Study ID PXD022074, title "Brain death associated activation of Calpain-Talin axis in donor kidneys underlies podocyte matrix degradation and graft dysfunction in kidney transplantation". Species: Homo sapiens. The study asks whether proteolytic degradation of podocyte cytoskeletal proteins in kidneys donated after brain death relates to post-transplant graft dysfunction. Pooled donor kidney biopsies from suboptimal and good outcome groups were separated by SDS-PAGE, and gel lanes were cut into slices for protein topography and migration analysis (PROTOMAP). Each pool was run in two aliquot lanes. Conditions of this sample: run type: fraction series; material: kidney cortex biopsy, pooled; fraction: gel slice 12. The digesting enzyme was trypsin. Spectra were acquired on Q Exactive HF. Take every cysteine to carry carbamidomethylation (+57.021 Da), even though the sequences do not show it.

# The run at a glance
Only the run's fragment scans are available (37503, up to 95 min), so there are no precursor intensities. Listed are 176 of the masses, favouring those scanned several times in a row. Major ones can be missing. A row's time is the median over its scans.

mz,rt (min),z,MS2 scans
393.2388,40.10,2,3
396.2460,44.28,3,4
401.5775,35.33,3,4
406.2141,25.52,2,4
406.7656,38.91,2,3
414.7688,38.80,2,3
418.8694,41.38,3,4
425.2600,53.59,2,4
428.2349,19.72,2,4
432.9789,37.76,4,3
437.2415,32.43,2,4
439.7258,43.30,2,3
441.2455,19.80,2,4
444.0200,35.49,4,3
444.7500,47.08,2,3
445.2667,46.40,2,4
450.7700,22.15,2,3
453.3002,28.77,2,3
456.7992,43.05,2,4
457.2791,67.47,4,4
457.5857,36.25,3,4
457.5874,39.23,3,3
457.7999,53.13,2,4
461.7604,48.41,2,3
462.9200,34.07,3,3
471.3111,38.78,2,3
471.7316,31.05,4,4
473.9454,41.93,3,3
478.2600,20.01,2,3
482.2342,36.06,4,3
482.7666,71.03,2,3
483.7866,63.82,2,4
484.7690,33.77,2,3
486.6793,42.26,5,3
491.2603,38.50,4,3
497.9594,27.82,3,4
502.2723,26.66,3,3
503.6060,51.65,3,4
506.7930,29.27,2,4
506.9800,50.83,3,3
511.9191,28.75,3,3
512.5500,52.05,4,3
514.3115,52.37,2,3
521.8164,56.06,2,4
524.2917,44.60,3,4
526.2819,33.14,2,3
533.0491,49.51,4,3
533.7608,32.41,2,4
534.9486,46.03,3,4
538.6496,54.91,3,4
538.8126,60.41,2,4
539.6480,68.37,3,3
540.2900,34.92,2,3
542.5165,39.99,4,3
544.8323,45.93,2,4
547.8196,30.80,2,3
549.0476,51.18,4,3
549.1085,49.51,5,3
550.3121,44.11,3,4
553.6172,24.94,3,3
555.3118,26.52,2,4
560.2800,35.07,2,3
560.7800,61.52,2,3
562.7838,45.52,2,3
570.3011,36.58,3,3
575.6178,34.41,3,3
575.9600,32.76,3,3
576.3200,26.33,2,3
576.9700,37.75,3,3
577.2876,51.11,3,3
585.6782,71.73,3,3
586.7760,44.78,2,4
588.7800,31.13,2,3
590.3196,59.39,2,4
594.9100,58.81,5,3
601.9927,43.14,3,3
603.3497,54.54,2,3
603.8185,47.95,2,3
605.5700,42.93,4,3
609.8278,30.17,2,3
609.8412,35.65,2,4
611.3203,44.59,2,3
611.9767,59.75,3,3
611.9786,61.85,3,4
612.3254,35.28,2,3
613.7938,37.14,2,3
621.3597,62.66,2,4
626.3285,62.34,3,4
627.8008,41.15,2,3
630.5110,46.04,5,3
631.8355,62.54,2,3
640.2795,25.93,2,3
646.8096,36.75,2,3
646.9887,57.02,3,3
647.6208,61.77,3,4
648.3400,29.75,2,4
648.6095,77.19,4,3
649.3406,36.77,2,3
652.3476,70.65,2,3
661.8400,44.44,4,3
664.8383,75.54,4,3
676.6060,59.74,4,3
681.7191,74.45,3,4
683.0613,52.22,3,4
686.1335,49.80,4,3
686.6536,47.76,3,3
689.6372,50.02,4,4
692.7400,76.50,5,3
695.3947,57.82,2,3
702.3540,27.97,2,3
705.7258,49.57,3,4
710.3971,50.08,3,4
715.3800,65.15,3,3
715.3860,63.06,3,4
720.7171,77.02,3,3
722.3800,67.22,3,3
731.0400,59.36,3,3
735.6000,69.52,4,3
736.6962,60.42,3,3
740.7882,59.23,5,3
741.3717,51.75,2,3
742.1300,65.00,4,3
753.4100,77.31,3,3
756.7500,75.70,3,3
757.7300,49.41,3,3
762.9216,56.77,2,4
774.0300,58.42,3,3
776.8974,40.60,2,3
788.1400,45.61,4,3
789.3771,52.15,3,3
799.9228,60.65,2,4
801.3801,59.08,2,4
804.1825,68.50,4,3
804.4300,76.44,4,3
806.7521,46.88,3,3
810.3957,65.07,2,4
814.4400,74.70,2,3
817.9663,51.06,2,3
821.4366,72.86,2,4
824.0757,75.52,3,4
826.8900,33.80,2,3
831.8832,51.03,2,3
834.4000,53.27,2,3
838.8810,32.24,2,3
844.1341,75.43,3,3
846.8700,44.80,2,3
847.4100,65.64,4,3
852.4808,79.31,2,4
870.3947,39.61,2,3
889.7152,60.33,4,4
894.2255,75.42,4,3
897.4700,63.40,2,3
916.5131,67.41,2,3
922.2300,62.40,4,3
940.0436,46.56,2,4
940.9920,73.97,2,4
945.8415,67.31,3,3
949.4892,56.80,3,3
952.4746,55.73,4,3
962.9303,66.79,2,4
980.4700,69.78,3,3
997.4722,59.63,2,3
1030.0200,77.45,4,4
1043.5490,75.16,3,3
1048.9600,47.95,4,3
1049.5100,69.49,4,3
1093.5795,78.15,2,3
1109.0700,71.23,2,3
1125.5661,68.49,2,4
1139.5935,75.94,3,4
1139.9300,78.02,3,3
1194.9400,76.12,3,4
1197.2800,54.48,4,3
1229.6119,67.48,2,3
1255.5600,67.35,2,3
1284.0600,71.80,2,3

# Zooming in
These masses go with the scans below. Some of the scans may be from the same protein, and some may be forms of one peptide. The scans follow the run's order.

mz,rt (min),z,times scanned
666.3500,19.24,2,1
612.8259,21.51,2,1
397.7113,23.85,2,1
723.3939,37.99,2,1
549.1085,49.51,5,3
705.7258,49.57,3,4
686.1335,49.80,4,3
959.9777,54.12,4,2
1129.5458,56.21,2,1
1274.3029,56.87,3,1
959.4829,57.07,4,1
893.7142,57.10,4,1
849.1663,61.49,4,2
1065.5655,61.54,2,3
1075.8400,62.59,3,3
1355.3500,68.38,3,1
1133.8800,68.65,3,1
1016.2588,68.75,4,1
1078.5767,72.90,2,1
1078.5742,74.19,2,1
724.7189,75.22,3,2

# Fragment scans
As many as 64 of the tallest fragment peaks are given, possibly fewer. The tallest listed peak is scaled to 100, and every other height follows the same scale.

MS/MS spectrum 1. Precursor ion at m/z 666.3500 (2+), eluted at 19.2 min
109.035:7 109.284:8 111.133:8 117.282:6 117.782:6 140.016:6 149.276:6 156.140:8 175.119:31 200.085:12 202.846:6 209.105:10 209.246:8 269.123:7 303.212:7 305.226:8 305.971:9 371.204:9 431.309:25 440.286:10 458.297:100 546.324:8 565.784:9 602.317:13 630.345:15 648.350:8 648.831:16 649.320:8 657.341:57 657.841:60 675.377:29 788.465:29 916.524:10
Possible peptides:
#1 QSAEQLEDKKR [99%]
Annotation: 175.119 -> y1 | 269.123 -> b3-H2O | 303.212 -> y2 | 431.309 -> y3 | 602.317 -> y10 2+ | 657.341 -> prec-H2O 2+ | 657.841 -> prec-NH3 2+ | 675.377 -> y5 | 788.465 -> y6 | 916.524 -> y7

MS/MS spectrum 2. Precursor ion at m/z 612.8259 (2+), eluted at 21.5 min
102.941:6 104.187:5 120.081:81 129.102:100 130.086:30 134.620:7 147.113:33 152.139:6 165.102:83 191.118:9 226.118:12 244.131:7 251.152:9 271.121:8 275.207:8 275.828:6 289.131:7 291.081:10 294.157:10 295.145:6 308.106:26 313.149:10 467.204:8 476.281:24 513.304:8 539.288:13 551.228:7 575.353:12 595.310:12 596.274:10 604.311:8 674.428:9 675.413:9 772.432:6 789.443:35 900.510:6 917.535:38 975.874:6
Possible peptides:
#1 FCKDVVSNKK [99%]
Annotation: 120.081 -> imm(F) | 129.102 -> y1-H2O | 130.086 -> y1-NH3 | 147.113 -> y1 | 244.131 -> int(KD) | 275.207 -> y2 | 289.131 -> int(CK) | 308.106 -> b2 | 467.204 -> b8-NH3 2+ | 476.281 -> y4 | 539.288 -> y9 2+ | 551.228 -> b4 | 575.353 -> y5 | 604.311 -> prec-NH3 2+ | 789.443 -> y7 | 900.510 -> y8-NH3 | 917.535 -> y8

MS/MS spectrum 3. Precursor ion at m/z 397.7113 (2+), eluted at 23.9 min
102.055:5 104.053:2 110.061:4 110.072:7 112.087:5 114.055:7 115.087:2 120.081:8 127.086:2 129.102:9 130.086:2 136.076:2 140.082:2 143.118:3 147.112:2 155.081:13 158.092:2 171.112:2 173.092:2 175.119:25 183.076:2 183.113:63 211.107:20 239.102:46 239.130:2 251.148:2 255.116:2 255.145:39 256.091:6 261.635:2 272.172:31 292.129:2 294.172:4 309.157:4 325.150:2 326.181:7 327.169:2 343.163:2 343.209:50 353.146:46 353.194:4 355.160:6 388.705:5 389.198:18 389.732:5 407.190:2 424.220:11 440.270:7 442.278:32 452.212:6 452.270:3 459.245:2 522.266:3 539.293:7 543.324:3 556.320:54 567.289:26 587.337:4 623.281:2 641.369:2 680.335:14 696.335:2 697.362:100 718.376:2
Possible peptides:
#1 [Delta:H(2)C(2)]-SSPGPAPR [90%]
Annotation: 112.087 -> imm(R-NH3) | 114.055 -> b1 | 158.092 -> y1-NH3 | 173.092 -> a2 | 175.119 -> y1 | 183.076 -> b2-H2O | 255.145 -> y2-NH3 | 272.172 -> y2 | 326.181 -> y3-NH3 | 327.169 -> a4 | 343.209 -> y3 | 355.160 -> b4 | 388.705 -> prec-H2O 2+ | 389.198 -> prec-NH3 2+ | 424.220 -> a5 | 440.270 -> y4 | 452.212 -> b5

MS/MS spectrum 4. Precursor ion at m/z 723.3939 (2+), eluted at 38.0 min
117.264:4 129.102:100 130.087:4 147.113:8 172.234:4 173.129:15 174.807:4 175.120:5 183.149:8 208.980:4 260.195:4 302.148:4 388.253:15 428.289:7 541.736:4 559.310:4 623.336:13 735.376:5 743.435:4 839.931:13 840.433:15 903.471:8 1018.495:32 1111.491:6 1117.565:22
Possible peptides:
#1 SLKVDCANGIGALK [99%]
Annotation: 129.102 -> y1-H2O | 130.087 -> y1-NH3 | 147.113 -> y1 | 173.129 -> a2 | 260.195 -> y2 | 388.253 -> y4 | 428.289 -> b4 | 623.336 -> y12 2+ | 743.435 -> y8 | 903.471 -> y9 | 1018.495 -> y10 | 1117.565 -> y11

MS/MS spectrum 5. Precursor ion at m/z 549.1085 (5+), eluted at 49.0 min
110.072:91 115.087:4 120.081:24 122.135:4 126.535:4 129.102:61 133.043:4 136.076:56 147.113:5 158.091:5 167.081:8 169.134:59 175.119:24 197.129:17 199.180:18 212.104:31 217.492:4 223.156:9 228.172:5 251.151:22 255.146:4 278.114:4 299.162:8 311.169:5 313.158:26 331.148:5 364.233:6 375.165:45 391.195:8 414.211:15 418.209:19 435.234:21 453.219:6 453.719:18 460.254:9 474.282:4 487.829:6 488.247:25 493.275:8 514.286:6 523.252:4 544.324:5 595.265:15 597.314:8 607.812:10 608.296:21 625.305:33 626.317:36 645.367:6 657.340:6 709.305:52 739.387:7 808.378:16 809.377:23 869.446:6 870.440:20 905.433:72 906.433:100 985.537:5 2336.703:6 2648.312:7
Possible peptides:
#1 VKPIRPIGIFSGYVDNPDKTAANIR [90%]
Annotation: 120.081 -> imm(F) | 136.076 -> imm(Y) | 158.091 -> y1-NH3 | 175.119 -> y1 | 228.172 -> b2 | 487.829 -> b9 2+ | 493.275 -> y9 2+ | 544.324 -> y5 | 607.812 -> y11 2+ | 645.367 -> y6 | 657.340 -> y12 2+ | 985.537 -> y9

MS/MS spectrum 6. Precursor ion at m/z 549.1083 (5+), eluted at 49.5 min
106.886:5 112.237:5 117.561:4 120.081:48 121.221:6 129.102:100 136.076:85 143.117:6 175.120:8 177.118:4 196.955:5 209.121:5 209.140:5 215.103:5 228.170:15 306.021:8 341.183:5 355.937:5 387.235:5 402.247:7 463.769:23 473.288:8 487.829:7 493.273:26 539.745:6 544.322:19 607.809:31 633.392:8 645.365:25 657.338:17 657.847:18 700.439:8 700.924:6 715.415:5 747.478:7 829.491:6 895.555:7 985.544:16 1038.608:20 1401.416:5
The same precursor as scan 5 and at about the same time. Recurring here: scan 5's b9 2+, y1, y5, y6, y9, y9 2+, y11 2+ and y12 2+.
Possible peptides:
#1 VKPIRPIGIFSGYVDNPDKTAANIR [99%]
Annotation: 120.081 -> imm(F) | 136.076 -> imm(Y) | 175.120 -> y1 | 215.103 -> int(VD) | 228.170 -> b2 | 341.183 -> int(PDK) | 387.235 -> y7 2+ | 402.247 -> y3 | 473.288 -> y4 | 487.829 -> b9 2+ | 493.273 -> y9 2+ | 544.322 -> y5 | 607.809 -> y11 2+ | 633.392 -> b12 2+ | 645.365 -> y6 | 657.338 -> y12 2+ | 985.544 -> y9

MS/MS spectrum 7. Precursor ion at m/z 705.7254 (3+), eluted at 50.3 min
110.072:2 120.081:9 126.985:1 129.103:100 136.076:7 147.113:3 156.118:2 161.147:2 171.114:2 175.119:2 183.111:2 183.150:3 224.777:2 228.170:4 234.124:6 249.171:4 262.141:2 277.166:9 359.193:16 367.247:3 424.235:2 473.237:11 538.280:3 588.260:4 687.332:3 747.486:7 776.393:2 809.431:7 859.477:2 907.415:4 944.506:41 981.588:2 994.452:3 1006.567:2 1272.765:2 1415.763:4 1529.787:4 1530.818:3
Possible peptides:
#1 VKPIRPIGIFSGYVDNPDK [99%]
Annotation: 120.081 -> imm(F) | 129.103 -> y1-H2O | 136.076 -> imm(Y) | 147.113 -> y1 | 228.170 -> b2 | 262.141 -> y2 | 359.193 -> y3 | 367.247 -> int(PIR) | 473.237 -> y4 | 588.260 -> y5 | 687.332 -> y6 | 907.415 -> y8 | 944.506 -> y17 2+ | 994.452 -> y9

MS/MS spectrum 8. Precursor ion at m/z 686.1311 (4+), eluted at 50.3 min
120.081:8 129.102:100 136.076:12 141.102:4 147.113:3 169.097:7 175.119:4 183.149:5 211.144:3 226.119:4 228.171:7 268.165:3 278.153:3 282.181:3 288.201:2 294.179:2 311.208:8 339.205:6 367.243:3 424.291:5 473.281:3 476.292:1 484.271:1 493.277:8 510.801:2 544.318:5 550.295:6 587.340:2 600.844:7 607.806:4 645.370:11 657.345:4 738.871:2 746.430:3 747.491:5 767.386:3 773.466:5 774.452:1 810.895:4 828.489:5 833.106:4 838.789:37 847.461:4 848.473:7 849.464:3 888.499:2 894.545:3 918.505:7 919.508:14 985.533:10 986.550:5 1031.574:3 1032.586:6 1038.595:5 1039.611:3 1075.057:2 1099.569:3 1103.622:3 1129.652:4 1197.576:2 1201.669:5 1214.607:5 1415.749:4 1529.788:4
Same neutral mass as scan 6, at another charge. Recurring here: scan 6's y1, y4, y5, y6, y9, y9 2+, y11 2+ and y12 2+.
Possible peptides:
#1 VKPIRPIGIFSGYVDNPDKTAANIR [99%]
Annotation: 120.081 -> imm(F) | 136.076 -> imm(Y) | 175.119 -> y1 | 211.144 -> b2-NH3 | 228.171 -> b2 | 268.165 -> int(PIG) | 288.201 -> y2 | 367.243 -> int(PIR) | 473.281 -> y4 | 484.271 -> y9-H2O 2+ | 493.277 -> y9 2+ | 544.318 -> y5 | 550.295 -> y10 2+ | 607.806 -> y11 2+ | 645.370 -> y6 | 657.345 -> y12 2+ | 738.871 -> y13 2+ | 767.386 -> y14 2+ | 773.466 -> y7 | 810.895 -> y15 2+ | 838.789 -> y23 3+ | 888.499 -> y8 | 918.505 -> b17-H2O 2+ | 985.533 -> y9 | 1099.569 -> y10 | 1197.576 -> y11-NH3 | 1214.607 -> y11

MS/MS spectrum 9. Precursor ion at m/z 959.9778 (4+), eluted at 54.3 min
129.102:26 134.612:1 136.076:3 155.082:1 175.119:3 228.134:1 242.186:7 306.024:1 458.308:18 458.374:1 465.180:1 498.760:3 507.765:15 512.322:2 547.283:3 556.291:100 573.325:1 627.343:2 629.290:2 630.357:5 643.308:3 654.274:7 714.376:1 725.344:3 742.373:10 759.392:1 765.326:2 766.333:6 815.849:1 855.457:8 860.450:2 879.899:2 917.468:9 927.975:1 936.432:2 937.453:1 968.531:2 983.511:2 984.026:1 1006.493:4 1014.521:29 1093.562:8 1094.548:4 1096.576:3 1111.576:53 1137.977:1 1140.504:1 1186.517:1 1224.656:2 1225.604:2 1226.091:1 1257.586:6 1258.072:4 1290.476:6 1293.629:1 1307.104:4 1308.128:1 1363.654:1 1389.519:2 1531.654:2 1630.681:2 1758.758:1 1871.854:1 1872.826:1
Possible peptides:
#1 IKPGYM[Oxidation]GTAASCYDVQIIDDKGNVLPPGTEGDIGIR [90%]
Annotation: 136.076 -> imm(Y) | 155.082 -> int(PG) | 175.119 -> y1 | 228.134 -> int(VQ) | 242.186 -> b2 | 458.308 -> y4 | 465.180 -> int(PGYM[Oxidation]) | 498.760 -> y10-H2O 2+ | 507.765 -> y10 2+ | 547.283 -> y11-H2O 2+ | 556.291 -> y11 2+ | 573.325 -> y5 | 630.357 -> y6 | 742.373 -> y7-NH3 | 759.392 -> y7 | 766.333 -> b14 2+ | 860.450 -> y8 | 879.899 -> b16 2+ | 917.468 -> y9 | 936.432 -> b17 2+ | 983.511 -> y19 2+ | 1006.493 -> b10 | 1014.521 -> y10 | 1093.562 -> y11-H2O | 1094.548 -> y11-NH3 | 1111.576 -> y11 | 1224.656 -> y12 | 1257.586 -> b23 2+ | 1307.104 -> b24 2+ | 1363.654 -> b25 2+ | 1531.654 -> b14 | 1758.758 -> b16 | 1871.854 -> b17

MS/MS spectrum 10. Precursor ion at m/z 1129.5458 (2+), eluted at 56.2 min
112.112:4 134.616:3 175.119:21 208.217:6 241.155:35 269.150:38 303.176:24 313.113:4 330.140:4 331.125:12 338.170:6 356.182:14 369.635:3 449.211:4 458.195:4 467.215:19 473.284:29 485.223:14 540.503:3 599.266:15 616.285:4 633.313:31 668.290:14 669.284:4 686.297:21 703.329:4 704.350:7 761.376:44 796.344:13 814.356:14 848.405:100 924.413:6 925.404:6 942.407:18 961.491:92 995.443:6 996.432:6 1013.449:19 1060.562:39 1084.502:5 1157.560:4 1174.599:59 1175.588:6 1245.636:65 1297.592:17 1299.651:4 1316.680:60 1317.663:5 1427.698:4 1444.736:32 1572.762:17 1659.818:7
Possible peptides:
#1 [Delta:H(2)C(2)]-ELSENSQQAANVLSGACGLQR [90%]
Annotation: 175.119 -> y1 | 241.155 -> a2 | 269.150 -> b2 | 303.176 -> y2 | 313.113 -> int(SEN-H2O) | 330.140 -> int(NSQ) | 331.125 -> int(SEN) | 338.170 -> b3-H2O | 356.182 -> b3 | 458.195 -> int(NSQQ) | 467.215 -> b4-H2O | 473.284 -> y4 | 485.223 -> b4 | 599.266 -> b5 | 616.285 -> y5-NH3 | 633.313 -> y5 | 668.290 -> b6-H2O | 686.297 -> b6 | 704.350 -> y6 | 761.376 -> y7 | 796.344 -> b7-H2O | 814.356 -> b7 | 848.405 -> y8 | 924.413 -> b8-H2O | 942.407 -> b8 | 961.491 -> y9 | 995.443 -> b9-H2O | 996.432 -> b9-NH3 | 1013.449 -> b9 | 1060.562 -> y10 | 1084.502 -> b10 | 1157.560 -> y11-NH3 | 1174.599 -> y11 | 1245.636 -> y12 | 1297.592 -> b12 | 1299.651 -> y13-NH3 | 1316.680 -> y13 | 1427.698 -> y14-NH3 | 1444.736 -> y14 | 1659.818 -> y16

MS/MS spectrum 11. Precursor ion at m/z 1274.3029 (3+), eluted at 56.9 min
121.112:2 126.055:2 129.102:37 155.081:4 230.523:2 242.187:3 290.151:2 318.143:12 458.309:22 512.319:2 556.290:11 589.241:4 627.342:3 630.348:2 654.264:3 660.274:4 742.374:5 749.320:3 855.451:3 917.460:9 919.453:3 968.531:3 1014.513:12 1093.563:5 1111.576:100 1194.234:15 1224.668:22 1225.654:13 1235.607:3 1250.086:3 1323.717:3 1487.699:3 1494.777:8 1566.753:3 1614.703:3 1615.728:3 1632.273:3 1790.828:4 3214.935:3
Relative to scan 9, the neutral mass is about 16.00 Da lighter. The peaks in common include that scan's b2, y4, y6, y9, y10, y11, y11 2+ and y12.
Possible peptides:
#1 IKPGYMGTAASCYDVQIIDDKGNVLPPGTEGDIGIR [90%]
Annotation: 155.081 -> int(PG) | 242.187 -> b2 | 318.143 -> int(PGY) | 458.309 -> y4 | 556.290 -> y11 2+ | 630.348 -> y6 | 742.374 -> y7-NH3 | 749.320 -> b14-H2O 2+ | 917.460 -> y9 | 919.453 -> b9 | 1014.513 -> y10 | 1093.563 -> y11-H2O | 1111.576 -> y11 | 1224.668 -> y12 | 1323.717 -> y13 | 1494.777 -> y15 | 1614.703 -> b15

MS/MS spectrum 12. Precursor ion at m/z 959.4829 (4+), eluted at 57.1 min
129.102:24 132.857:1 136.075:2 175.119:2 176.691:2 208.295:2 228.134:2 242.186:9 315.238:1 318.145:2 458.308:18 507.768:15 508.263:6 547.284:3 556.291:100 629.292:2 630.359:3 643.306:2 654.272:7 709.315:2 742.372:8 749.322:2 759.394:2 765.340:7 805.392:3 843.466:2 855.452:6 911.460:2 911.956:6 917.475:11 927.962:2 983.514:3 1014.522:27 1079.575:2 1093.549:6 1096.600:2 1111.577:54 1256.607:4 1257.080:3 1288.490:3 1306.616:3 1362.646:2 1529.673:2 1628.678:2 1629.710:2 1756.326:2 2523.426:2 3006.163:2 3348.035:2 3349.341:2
Possible peptides: not identified

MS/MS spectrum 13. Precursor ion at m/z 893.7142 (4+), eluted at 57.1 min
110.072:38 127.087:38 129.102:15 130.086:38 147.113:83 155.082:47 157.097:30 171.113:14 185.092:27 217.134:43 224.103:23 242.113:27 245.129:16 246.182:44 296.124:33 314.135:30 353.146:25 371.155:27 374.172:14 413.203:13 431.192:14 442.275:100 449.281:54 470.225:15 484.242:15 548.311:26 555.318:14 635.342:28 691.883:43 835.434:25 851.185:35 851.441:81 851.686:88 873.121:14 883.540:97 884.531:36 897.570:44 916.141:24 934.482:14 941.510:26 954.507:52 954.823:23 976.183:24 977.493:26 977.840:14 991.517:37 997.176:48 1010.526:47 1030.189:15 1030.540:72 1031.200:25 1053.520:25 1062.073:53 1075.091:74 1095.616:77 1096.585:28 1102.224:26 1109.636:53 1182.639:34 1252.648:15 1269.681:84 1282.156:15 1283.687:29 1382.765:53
Possible peptides:
#1 IGPSEVENALM[Oxidation]EHPAVVETAVISSPDPVRGEVVK [90%]
Annotation: 110.072 -> imm(H) | 127.087 -> int(GP-CO) | 129.102 -> y1-H2O | 130.086 -> y1-NH3 | 147.113 -> y1 | 155.082 -> int(GP) | 157.097 -> int(PS-CO) | 171.113 -> b2 | 185.092 -> int(PS) | 224.103 -> int(GPS-H2O) | 242.113 -> int(GPS) | 246.182 -> y2 | 296.124 -> int(PSE-H2O) | 314.135 -> int(PSE) | 371.155 -> int(GPSE) | 413.203 -> int(PSEV) | 442.275 -> y8 2+ | 484.242 -> b5 | 548.311 -> y10 2+ | 635.342 -> y12 2+ | 691.883 -> y13 2+ | 851.185 -> y32 4+ | 851.441 -> y32 4+ isotope | 851.686 -> y32 4+ 2nd isotope | 883.540 -> y8 | 916.141 -> y26 3+ | 941.510 -> y18 2+ | 997.176 -> y28 3+ | 1010.526 -> b10 | 1030.189 -> y29 3+ | 1075.091 -> y21 2+ | 1095.616 -> y10 | 1102.224 -> y31 3+ | 1182.639 -> y11 | 1252.648 -> y12-NH3 | 1269.681 -> y12 | 1382.765 -> y13

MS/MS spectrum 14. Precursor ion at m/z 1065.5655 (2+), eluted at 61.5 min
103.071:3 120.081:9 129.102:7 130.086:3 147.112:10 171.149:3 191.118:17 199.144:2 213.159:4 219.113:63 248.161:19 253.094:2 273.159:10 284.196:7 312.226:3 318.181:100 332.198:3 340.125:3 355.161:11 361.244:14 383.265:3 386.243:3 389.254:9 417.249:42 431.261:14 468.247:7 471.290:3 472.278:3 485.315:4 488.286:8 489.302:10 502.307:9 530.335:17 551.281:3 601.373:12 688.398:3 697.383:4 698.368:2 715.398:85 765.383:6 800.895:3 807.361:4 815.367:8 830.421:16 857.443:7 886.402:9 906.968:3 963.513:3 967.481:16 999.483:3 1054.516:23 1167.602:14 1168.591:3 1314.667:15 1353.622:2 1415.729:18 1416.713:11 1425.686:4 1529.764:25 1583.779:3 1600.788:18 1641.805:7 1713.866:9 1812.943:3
Possible peptides:
#1 AFVVLASQFLSHDPEQLTK [99%]
Annotation: 120.081 -> imm(F) | 129.102 -> y1-H2O | 130.086 -> y1-NH3 | 147.112 -> y1 | 171.149 -> int(VV-CO) | 191.118 -> a2 | 199.144 -> int(VV) | 213.159 -> int(VL) | 219.113 -> b2 | 248.161 -> y2 | 253.094 -> int(HD) | 284.196 -> int(VLA) | 312.226 -> int(VVL) | 318.181 -> b3 | 340.125 -> int(SHD) | 355.161 -> int(PEQ) | 361.244 -> y3 | 383.265 -> int(VVLA) | 389.254 -> a4 | 417.249 -> b4 | 468.247 -> int(PEQL) | 471.290 -> y4-H2O | 472.278 -> y4-NH3 | 489.302 -> y4 | 530.335 -> b5 | 601.373 -> b6 | 688.398 -> b7 | 697.383 -> y6-H2O | 698.368 -> y6-NH3 | 715.398 -> y6 | 765.383 -> y13 2+ | 800.895 -> y14 2+ | 830.421 -> y7 | 857.443 -> y15 2+ | 906.968 -> y16 2+ | 967.481 -> y8 | 1054.516 -> y9 | 1167.602 -> y10 | 1314.667 -> y11 | 1415.729 -> b13 | 1425.686 -> y12-NH3 | 1529.764 -> y13 | 1583.779 -> y14-NH3 | 1600.788 -> y14 | 1641.805 -> b15 | 1713.866 -> y15 | 1812.943 -> y16

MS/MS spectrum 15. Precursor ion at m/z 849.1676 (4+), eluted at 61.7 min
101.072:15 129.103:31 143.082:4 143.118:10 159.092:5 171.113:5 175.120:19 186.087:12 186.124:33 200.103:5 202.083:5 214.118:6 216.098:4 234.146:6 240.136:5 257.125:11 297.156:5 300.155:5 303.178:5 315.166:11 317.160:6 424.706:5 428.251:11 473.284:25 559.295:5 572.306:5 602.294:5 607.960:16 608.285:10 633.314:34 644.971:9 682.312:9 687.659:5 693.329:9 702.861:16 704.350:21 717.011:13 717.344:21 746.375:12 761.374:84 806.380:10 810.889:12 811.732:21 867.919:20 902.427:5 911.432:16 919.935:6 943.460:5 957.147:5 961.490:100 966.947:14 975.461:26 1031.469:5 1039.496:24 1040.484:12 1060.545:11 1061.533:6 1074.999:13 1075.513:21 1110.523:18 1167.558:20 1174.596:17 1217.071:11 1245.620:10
Relative to scan 10, this peptide measures about 1135.56 Da heavier. Shared peaks include that scan's y4, y5, y6, y7, y9, y10, y11 and y12.
Possible peptides:
#1 GKELMWNFRELSENSQQAANVLSGACGLQR [99%]
Annotation: 101.072 -> imm(Q) | 143.082 -> int(AA) | 143.118 -> int(GL-CO) | 159.092 -> imm(W) | 171.113 -> int(GL) | 175.120 -> y1 | 186.087 -> int(AN) | 186.124 -> b2 | 200.103 -> int(QA) | 202.083 -> int(NS) | 214.118 -> int(NV) | 216.098 -> int(SQ) | 257.125 -> int(QQ) | 297.156 -> b3-H2O | 303.178 -> y2 | 315.166 -> b3 | 317.160 -> y5 2+ | 424.706 -> y8 2+ | 428.251 -> b4 | 473.284 -> y4 | 559.295 -> b5 | 607.960 -> b15 3+ | 633.314 -> y5 | 693.329 -> b17 3+ | 702.861 -> b11 2+ | 704.350 -> y6 | 717.011 -> b18 3+ | 717.344 -> b18 3+ isotope | 746.375 -> b12 2+ | 761.374 -> y7 | 810.889 -> b13 2+ | 811.732 -> b21 3+ | 867.919 -> b14 2+ | 902.427 -> b15-H2O 2+ | 911.432 -> b15 2+ | 961.490 -> y9 | 966.947 -> b16-NH3 2+ | 975.461 -> b16 2+ | 1039.496 -> b17 2+ | 1060.545 -> y10 | 1074.999 -> b18 2+ | 1110.523 -> b19 2+ | 1167.558 -> b20 2+ | 1174.596 -> y11 | 1217.071 -> b21 2+ | 1245.620 -> y12

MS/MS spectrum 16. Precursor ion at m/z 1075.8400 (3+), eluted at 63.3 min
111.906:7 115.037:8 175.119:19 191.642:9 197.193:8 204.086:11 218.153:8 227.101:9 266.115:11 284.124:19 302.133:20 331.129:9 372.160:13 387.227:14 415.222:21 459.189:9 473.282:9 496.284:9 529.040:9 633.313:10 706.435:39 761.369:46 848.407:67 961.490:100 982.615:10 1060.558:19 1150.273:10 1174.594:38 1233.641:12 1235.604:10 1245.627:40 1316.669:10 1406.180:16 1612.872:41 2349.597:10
Possible peptides:
#1 ELM[Oxidation]WNFRELSEN[Deamidated]SQQAANVLSGACGLQR [40%]
#2 ELM[Oxidation]WNFRELSENSQQAANVLSGACGLQR with an M+1 precursor [25%]
#3 ELM[Oxidation]WNFRELSENSQ[Deamidated]QAANVLSGACGLQR [10%]
#4 ELM[Oxidation]WN[Deamidated]FRELSENSQQAANVLSGACGLQR [5%]
A deamidated peptide is hard to tell from a heavier isotope of the unmodified one.
Annotation, taking the likeliest candidate: 175.119 -> y1 | 372.160 -> b3-H2O | 473.282 -> y4 | 633.313 -> y5 | 761.369 -> y7 | 848.407 -> y8 | 961.490 -> y9 | 1060.558 -> y10 | 1174.594 -> y11 | 1235.604 -> b9 | 1245.627 -> y12 | 1316.669 -> y13

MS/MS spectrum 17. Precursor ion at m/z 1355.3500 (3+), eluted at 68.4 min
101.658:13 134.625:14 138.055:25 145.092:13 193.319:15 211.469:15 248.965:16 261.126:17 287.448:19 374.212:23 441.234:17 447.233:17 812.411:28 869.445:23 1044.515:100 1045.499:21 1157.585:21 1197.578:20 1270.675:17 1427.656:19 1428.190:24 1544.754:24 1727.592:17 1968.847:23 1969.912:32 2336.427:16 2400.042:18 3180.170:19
Possible peptides:
#1 M[Oxidation]LLQQDLSSYKFPHLQNCVTVGESLLPETLENWR with an M+2 precursor [50%]
#2 M[Oxidation]LLQQDLSSYKFPHLQN[Deamidated]CVTVGESLLPETLENWR with an M+1 precursor [5%]
A deamidated peptide is hard to tell from a heavier isotope of the unmodified one.
Annotation, taking the likeliest candidate: 261.126 -> b2 | 374.212 -> b3 | 441.234 -> int(LPET) | 1044.515 -> y8 | 1157.585 -> y9 | 1270.675 -> y10

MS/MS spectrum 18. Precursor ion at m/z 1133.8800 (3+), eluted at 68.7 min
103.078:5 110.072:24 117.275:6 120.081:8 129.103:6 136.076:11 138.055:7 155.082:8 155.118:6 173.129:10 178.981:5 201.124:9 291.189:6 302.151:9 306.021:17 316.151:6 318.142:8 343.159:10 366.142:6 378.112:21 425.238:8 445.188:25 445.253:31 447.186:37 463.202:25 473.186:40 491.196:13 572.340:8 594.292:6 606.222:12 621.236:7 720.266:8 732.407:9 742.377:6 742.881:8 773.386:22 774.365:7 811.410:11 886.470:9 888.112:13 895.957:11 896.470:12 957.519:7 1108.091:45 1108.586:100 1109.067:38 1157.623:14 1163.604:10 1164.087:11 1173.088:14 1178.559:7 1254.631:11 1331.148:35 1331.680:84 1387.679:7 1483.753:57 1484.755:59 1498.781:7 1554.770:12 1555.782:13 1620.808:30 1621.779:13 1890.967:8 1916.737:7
Possible peptides: not identified

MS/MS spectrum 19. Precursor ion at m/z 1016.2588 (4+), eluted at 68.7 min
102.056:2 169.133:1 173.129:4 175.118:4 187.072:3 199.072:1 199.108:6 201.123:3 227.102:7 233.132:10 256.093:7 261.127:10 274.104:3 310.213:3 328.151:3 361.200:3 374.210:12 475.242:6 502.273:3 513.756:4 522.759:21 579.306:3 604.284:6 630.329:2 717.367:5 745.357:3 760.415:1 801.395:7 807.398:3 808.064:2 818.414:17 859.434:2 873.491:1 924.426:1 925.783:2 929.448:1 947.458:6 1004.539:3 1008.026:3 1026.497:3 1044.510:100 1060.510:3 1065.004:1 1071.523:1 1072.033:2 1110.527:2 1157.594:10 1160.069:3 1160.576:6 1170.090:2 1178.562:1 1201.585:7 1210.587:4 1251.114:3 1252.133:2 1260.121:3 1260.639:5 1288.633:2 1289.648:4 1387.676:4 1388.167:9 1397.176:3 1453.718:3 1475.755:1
Possible peptides:
#1 M[Oxidation]LLQQDLSSYKFPHLQNCVTVGESLLPETLENWR [99%]
Annotation: 102.056 -> imm(E) | 173.129 -> int(LS-CO) | 175.118 -> y1 | 187.072 -> int(GE) | 199.108 -> int(PE-CO) | 201.123 -> int(LS) | 227.102 -> int(PE) | 233.132 -> a2 | 256.093 -> int(GES-H2O) | 261.127 -> b2 | 274.104 -> int(GES) | 310.213 -> b3-CH4SO | 328.151 -> int(PET) | 361.200 -> y2 | 374.210 -> b3 | 475.242 -> y3 | 502.273 -> b4 | 513.756 -> y8-H2O 2+ | 522.759 -> y8 2+ | 579.306 -> y9 2+ | 604.284 -> y4 | 630.329 -> b5 | 717.367 -> y5 | 745.357 -> b6 | 801.395 -> y6-NH3 | 807.398 -> b20 3+ | 818.414 -> y6 | 859.434 -> b22 3+ | 929.448 -> y7-H2O | 947.458 -> y7 | 1026.497 -> y8-H2O | 1044.510 -> y8 | 1110.527 -> b18 2+ | 1157.594 -> y9 | 1160.069 -> b19 2+ | 1160.576 -> b19 2+ isotope | 1201.585 -> b20-H2O 2+ | 1210.587 -> b20 2+ | 1251.114 -> b21-H2O 2+ | 1260.121 -> b21 2+ | 1288.633 -> b22 2+ | 1387.676 -> b24-H2O 2+ | 1388.167 -> b24-NH3 2+ | 1453.718 -> b12-NH3

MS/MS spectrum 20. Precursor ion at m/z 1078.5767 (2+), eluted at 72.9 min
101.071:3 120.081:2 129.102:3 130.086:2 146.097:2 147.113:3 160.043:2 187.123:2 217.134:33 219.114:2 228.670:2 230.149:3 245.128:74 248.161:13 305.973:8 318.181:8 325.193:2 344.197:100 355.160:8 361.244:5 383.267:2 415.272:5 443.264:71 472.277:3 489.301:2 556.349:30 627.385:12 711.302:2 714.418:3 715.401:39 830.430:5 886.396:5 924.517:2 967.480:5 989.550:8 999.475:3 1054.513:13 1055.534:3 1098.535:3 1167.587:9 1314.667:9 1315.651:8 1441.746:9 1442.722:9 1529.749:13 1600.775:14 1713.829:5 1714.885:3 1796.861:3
Compared with scan 14, this peptide measures about 26.02 Da heavier. Shared peaks include that scan's y6, y7, y8, y9, y10, y11, y13 and y14. Shifted by that mass: scan 14's b2 to 245.128, b3 to 344.197, b4 to 443.264, b5 to 556.349, b6 to 627.385.
Possible peptides:
#1 [Delta:H(2)C(2)]-AFVVLASQFLSHDPEQLTK [90%]
Annotation: 101.071 -> imm(Q) | 120.081 -> imm(F) | 129.102 -> y1-H2O | 130.086 -> y1-NH3 | 147.113 -> y1 | 217.134 -> a2 | 230.149 -> y2-H2O | 245.128 -> b2 | 248.161 -> y2 | 344.197 -> b3 | 355.160 -> int(PEQ) | 361.244 -> y3 | 383.267 -> int(VVLA) | 415.272 -> a4 | 443.264 -> b4 | 472.277 -> y4-NH3 | 489.301 -> y4 | 556.349 -> b5 | 627.385 -> b6 | 714.418 -> b7 | 715.401 -> y6 | 830.430 -> y7 | 967.480 -> y8 | 989.550 -> b9 | 1054.513 -> y9 | 1167.587 -> y10 | 1314.667 -> y11 | 1441.746 -> b13 | 1442.722 -> y12 | 1529.749 -> y13 | 1600.775 -> y14

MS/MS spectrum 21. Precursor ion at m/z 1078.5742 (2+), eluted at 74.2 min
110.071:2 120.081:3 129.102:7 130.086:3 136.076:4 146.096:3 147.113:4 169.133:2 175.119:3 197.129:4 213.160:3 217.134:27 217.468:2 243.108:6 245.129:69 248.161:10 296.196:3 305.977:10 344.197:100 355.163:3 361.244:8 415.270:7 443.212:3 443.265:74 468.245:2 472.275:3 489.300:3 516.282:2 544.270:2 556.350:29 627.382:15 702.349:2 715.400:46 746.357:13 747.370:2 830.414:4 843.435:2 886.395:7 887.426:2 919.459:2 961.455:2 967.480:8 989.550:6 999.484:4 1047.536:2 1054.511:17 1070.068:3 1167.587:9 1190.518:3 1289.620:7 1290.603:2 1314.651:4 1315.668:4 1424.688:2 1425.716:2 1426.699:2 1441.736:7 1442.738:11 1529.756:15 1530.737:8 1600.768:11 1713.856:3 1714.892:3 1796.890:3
The same precursor as scan 20. The peaks in common include scan 20's y7, y8, y9, y10, y11, y12, y13 and y14.
Possible peptides:
#1 [Delta:H(2)C(2)]-AFVVLASQFLSHDPEQLTK [90%]
Annotation: 110.071 -> imm(H) | 120.081 -> imm(F) | 129.102 -> y1-H2O | 130.086 -> y1-NH3 | 147.113 -> y1 | 213.160 -> int(VL) | 217.134 -> a2 | 245.129 -> b2 | 248.161 -> y2 | 344.197 -> b3 | 355.163 -> int(PEQ) | 361.244 -> y3 | 415.270 -> a4 | 443.265 -> b4 | 468.245 -> int(PEQL) | 472.275 -> y4-NH3 | 489.300 -> y4 | 556.350 -> b5 | 627.382 -> b6 | 715.400 -> y6 | 830.414 -> y7 | 967.480 -> y8 | 989.550 -> b9 | 1054.511 -> y9 | 1070.068 -> prec-NH3 2+ | 1167.587 -> y10 | 1314.651 -> y11 | 1425.716 -> y12-NH3 | 1441.736 -> b13 | 1442.738 -> y12 | 1529.756 -> y13 | 1600.768 -> y14 | 1713.856 -> y15

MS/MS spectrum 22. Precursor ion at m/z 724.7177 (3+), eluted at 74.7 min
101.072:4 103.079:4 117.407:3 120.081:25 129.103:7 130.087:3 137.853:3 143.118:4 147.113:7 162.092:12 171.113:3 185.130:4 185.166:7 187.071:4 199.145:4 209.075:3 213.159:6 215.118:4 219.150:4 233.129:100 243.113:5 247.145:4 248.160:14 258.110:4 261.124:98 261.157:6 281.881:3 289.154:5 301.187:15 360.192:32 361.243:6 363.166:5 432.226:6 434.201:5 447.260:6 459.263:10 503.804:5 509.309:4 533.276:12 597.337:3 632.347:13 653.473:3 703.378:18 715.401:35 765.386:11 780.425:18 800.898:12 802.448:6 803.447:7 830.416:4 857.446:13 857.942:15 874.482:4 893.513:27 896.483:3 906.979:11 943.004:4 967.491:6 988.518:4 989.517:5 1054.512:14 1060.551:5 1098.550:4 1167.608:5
Against scan 14, the neutral mass is about 42.01 Da heavier. The peaks in common include that scan's y7, y8, y9, y10, y13 2+, y14 2+, y15 2+ and y16 2+. Moved by the same mass: scan 14's b2 to 261.124, b3 to 360.192, b4 to 459.263.
Possible peptides:
#1 [Acetyl]-AFVVLASQFLSHDPEQLTK [85%]
Annotation: 101.072 -> imm(Q) | 120.081 -> imm(F) | 129.103 -> y1-H2O | 130.087 -> y1-NH3 | 147.113 -> y1 | 185.130 -> int(LA) | 185.166 -> int(VL-CO) | 199.145 -> int(VV) | 213.159 -> int(VL) | 219.150 -> int(FV-CO) | 233.129 -> a2 | 243.113 -> b2-H2O | 247.145 -> int(FV) | 248.160 -> y2 | 258.110 -> int(EQ) | 261.124 -> b2 | 360.192 -> b3 | 361.243 -> y3 | 363.166 -> int(SQF) | 434.201 -> int(ASQF) | 459.263 -> b4 | 715.401 -> y6 | 765.386 -> y13 2+ | 800.898 -> y14 2+ | 830.416 -> y7 | 857.446 -> y15 2+ | 857.942 -> y15 2+ isotope | 906.979 -> y16 2+ | 967.491 -> y8 | 988.518 -> b9-NH3 | 989.517 -> b9-NH3 isotope | 1054.512 -> y9 | 1167.608 -> y10

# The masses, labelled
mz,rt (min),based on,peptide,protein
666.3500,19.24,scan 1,QSAEQLEDKKR,PGM3
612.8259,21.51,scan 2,FCKDVVSNKK,UGT2B7 (or a close relative)
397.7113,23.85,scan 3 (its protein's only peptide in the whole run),[Delta:H(2)C(2)]-SSPGPAPR,TMEM245 (rests on one peptide)
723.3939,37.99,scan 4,SLKVDCANGIGALK,PGM3
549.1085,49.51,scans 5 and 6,VKPIRPIGIFSGYVDNPDKTAANIR,ACSM2A
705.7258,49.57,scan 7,VKPIRPIGIFSGYVDNPDK,ACSM2A
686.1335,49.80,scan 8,VKPIRPIGIFSGYVDNPDKTAANIR,ACSM2A
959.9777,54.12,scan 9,IKPGYM[Oxidation]GTAASCYDVQIIDDKGNVLPPGTEGDIGIR,ACSM2A
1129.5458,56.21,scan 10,[Delta:H(2)C(2)]-ELSENSQQAANVLSGACGLQR,ACSM2A
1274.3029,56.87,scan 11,IKPGYMGTAASCYDVQIIDDKGNVLPPGTEGDIGIR,ACSM2A
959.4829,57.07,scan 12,no label,-
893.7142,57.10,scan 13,IGPSEVENALM[Oxidation]EHPAVVETAVISSPDPVRGEVVK,ACSM2A
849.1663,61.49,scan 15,GKELMWNFRELSENSQQAANVLSGACGLQR,ACSM2A
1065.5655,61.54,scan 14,AFVVLASQFLSHDPEQLTK,ACSM2A
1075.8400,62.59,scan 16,ELM[Oxidation]WNFRELSEN[Deamidated]SQQAANVLSGACGLQR (only a guess),"ACSM2A, if the peptide is right"
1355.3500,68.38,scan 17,M[Oxidation]LLQQDLSSYKFPHLQNCVTVGESLLPETLENWR with an M+2 precursor (uncertain),"ACSM2A, if the peptide is right"
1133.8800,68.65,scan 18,no label,-
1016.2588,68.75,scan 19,M[Oxidation]LLQQDLSSYKFPHLQNCVTVGESLLPETLENWR,ACSM2A
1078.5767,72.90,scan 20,[Delta:H(2)C(2)]-AFVVLASQFLSHDPEQLTK,ACSM2A
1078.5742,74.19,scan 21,[Delta:H(2)C(2)]-AFVVLASQFLSHDPEQLTK,ACSM2A
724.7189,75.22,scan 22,[Acetyl]-AFVVLASQFLSHDPEQLTK,ACSM2A

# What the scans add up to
- Scans 1 and 4: 2 peptides of Phosphoacetylglucosamine mutase (PGM3, O95394). These scans cover residues 207-220 and 389-399 of its 542 residues.
- Scans 5, 6, 7, 8, 9, 10, 11, 13, 14, 15, 19, 20, 21 and 22: 8 peptides of Acyl-coenzyme A synthetase ACSM2A, mitochondrial (ACSM2A, Q08AH3). These scans cover residues 76-105, 317-350, 378-438 and 473-525 of its 577 residues. Scans 16 and 17 may belong here too.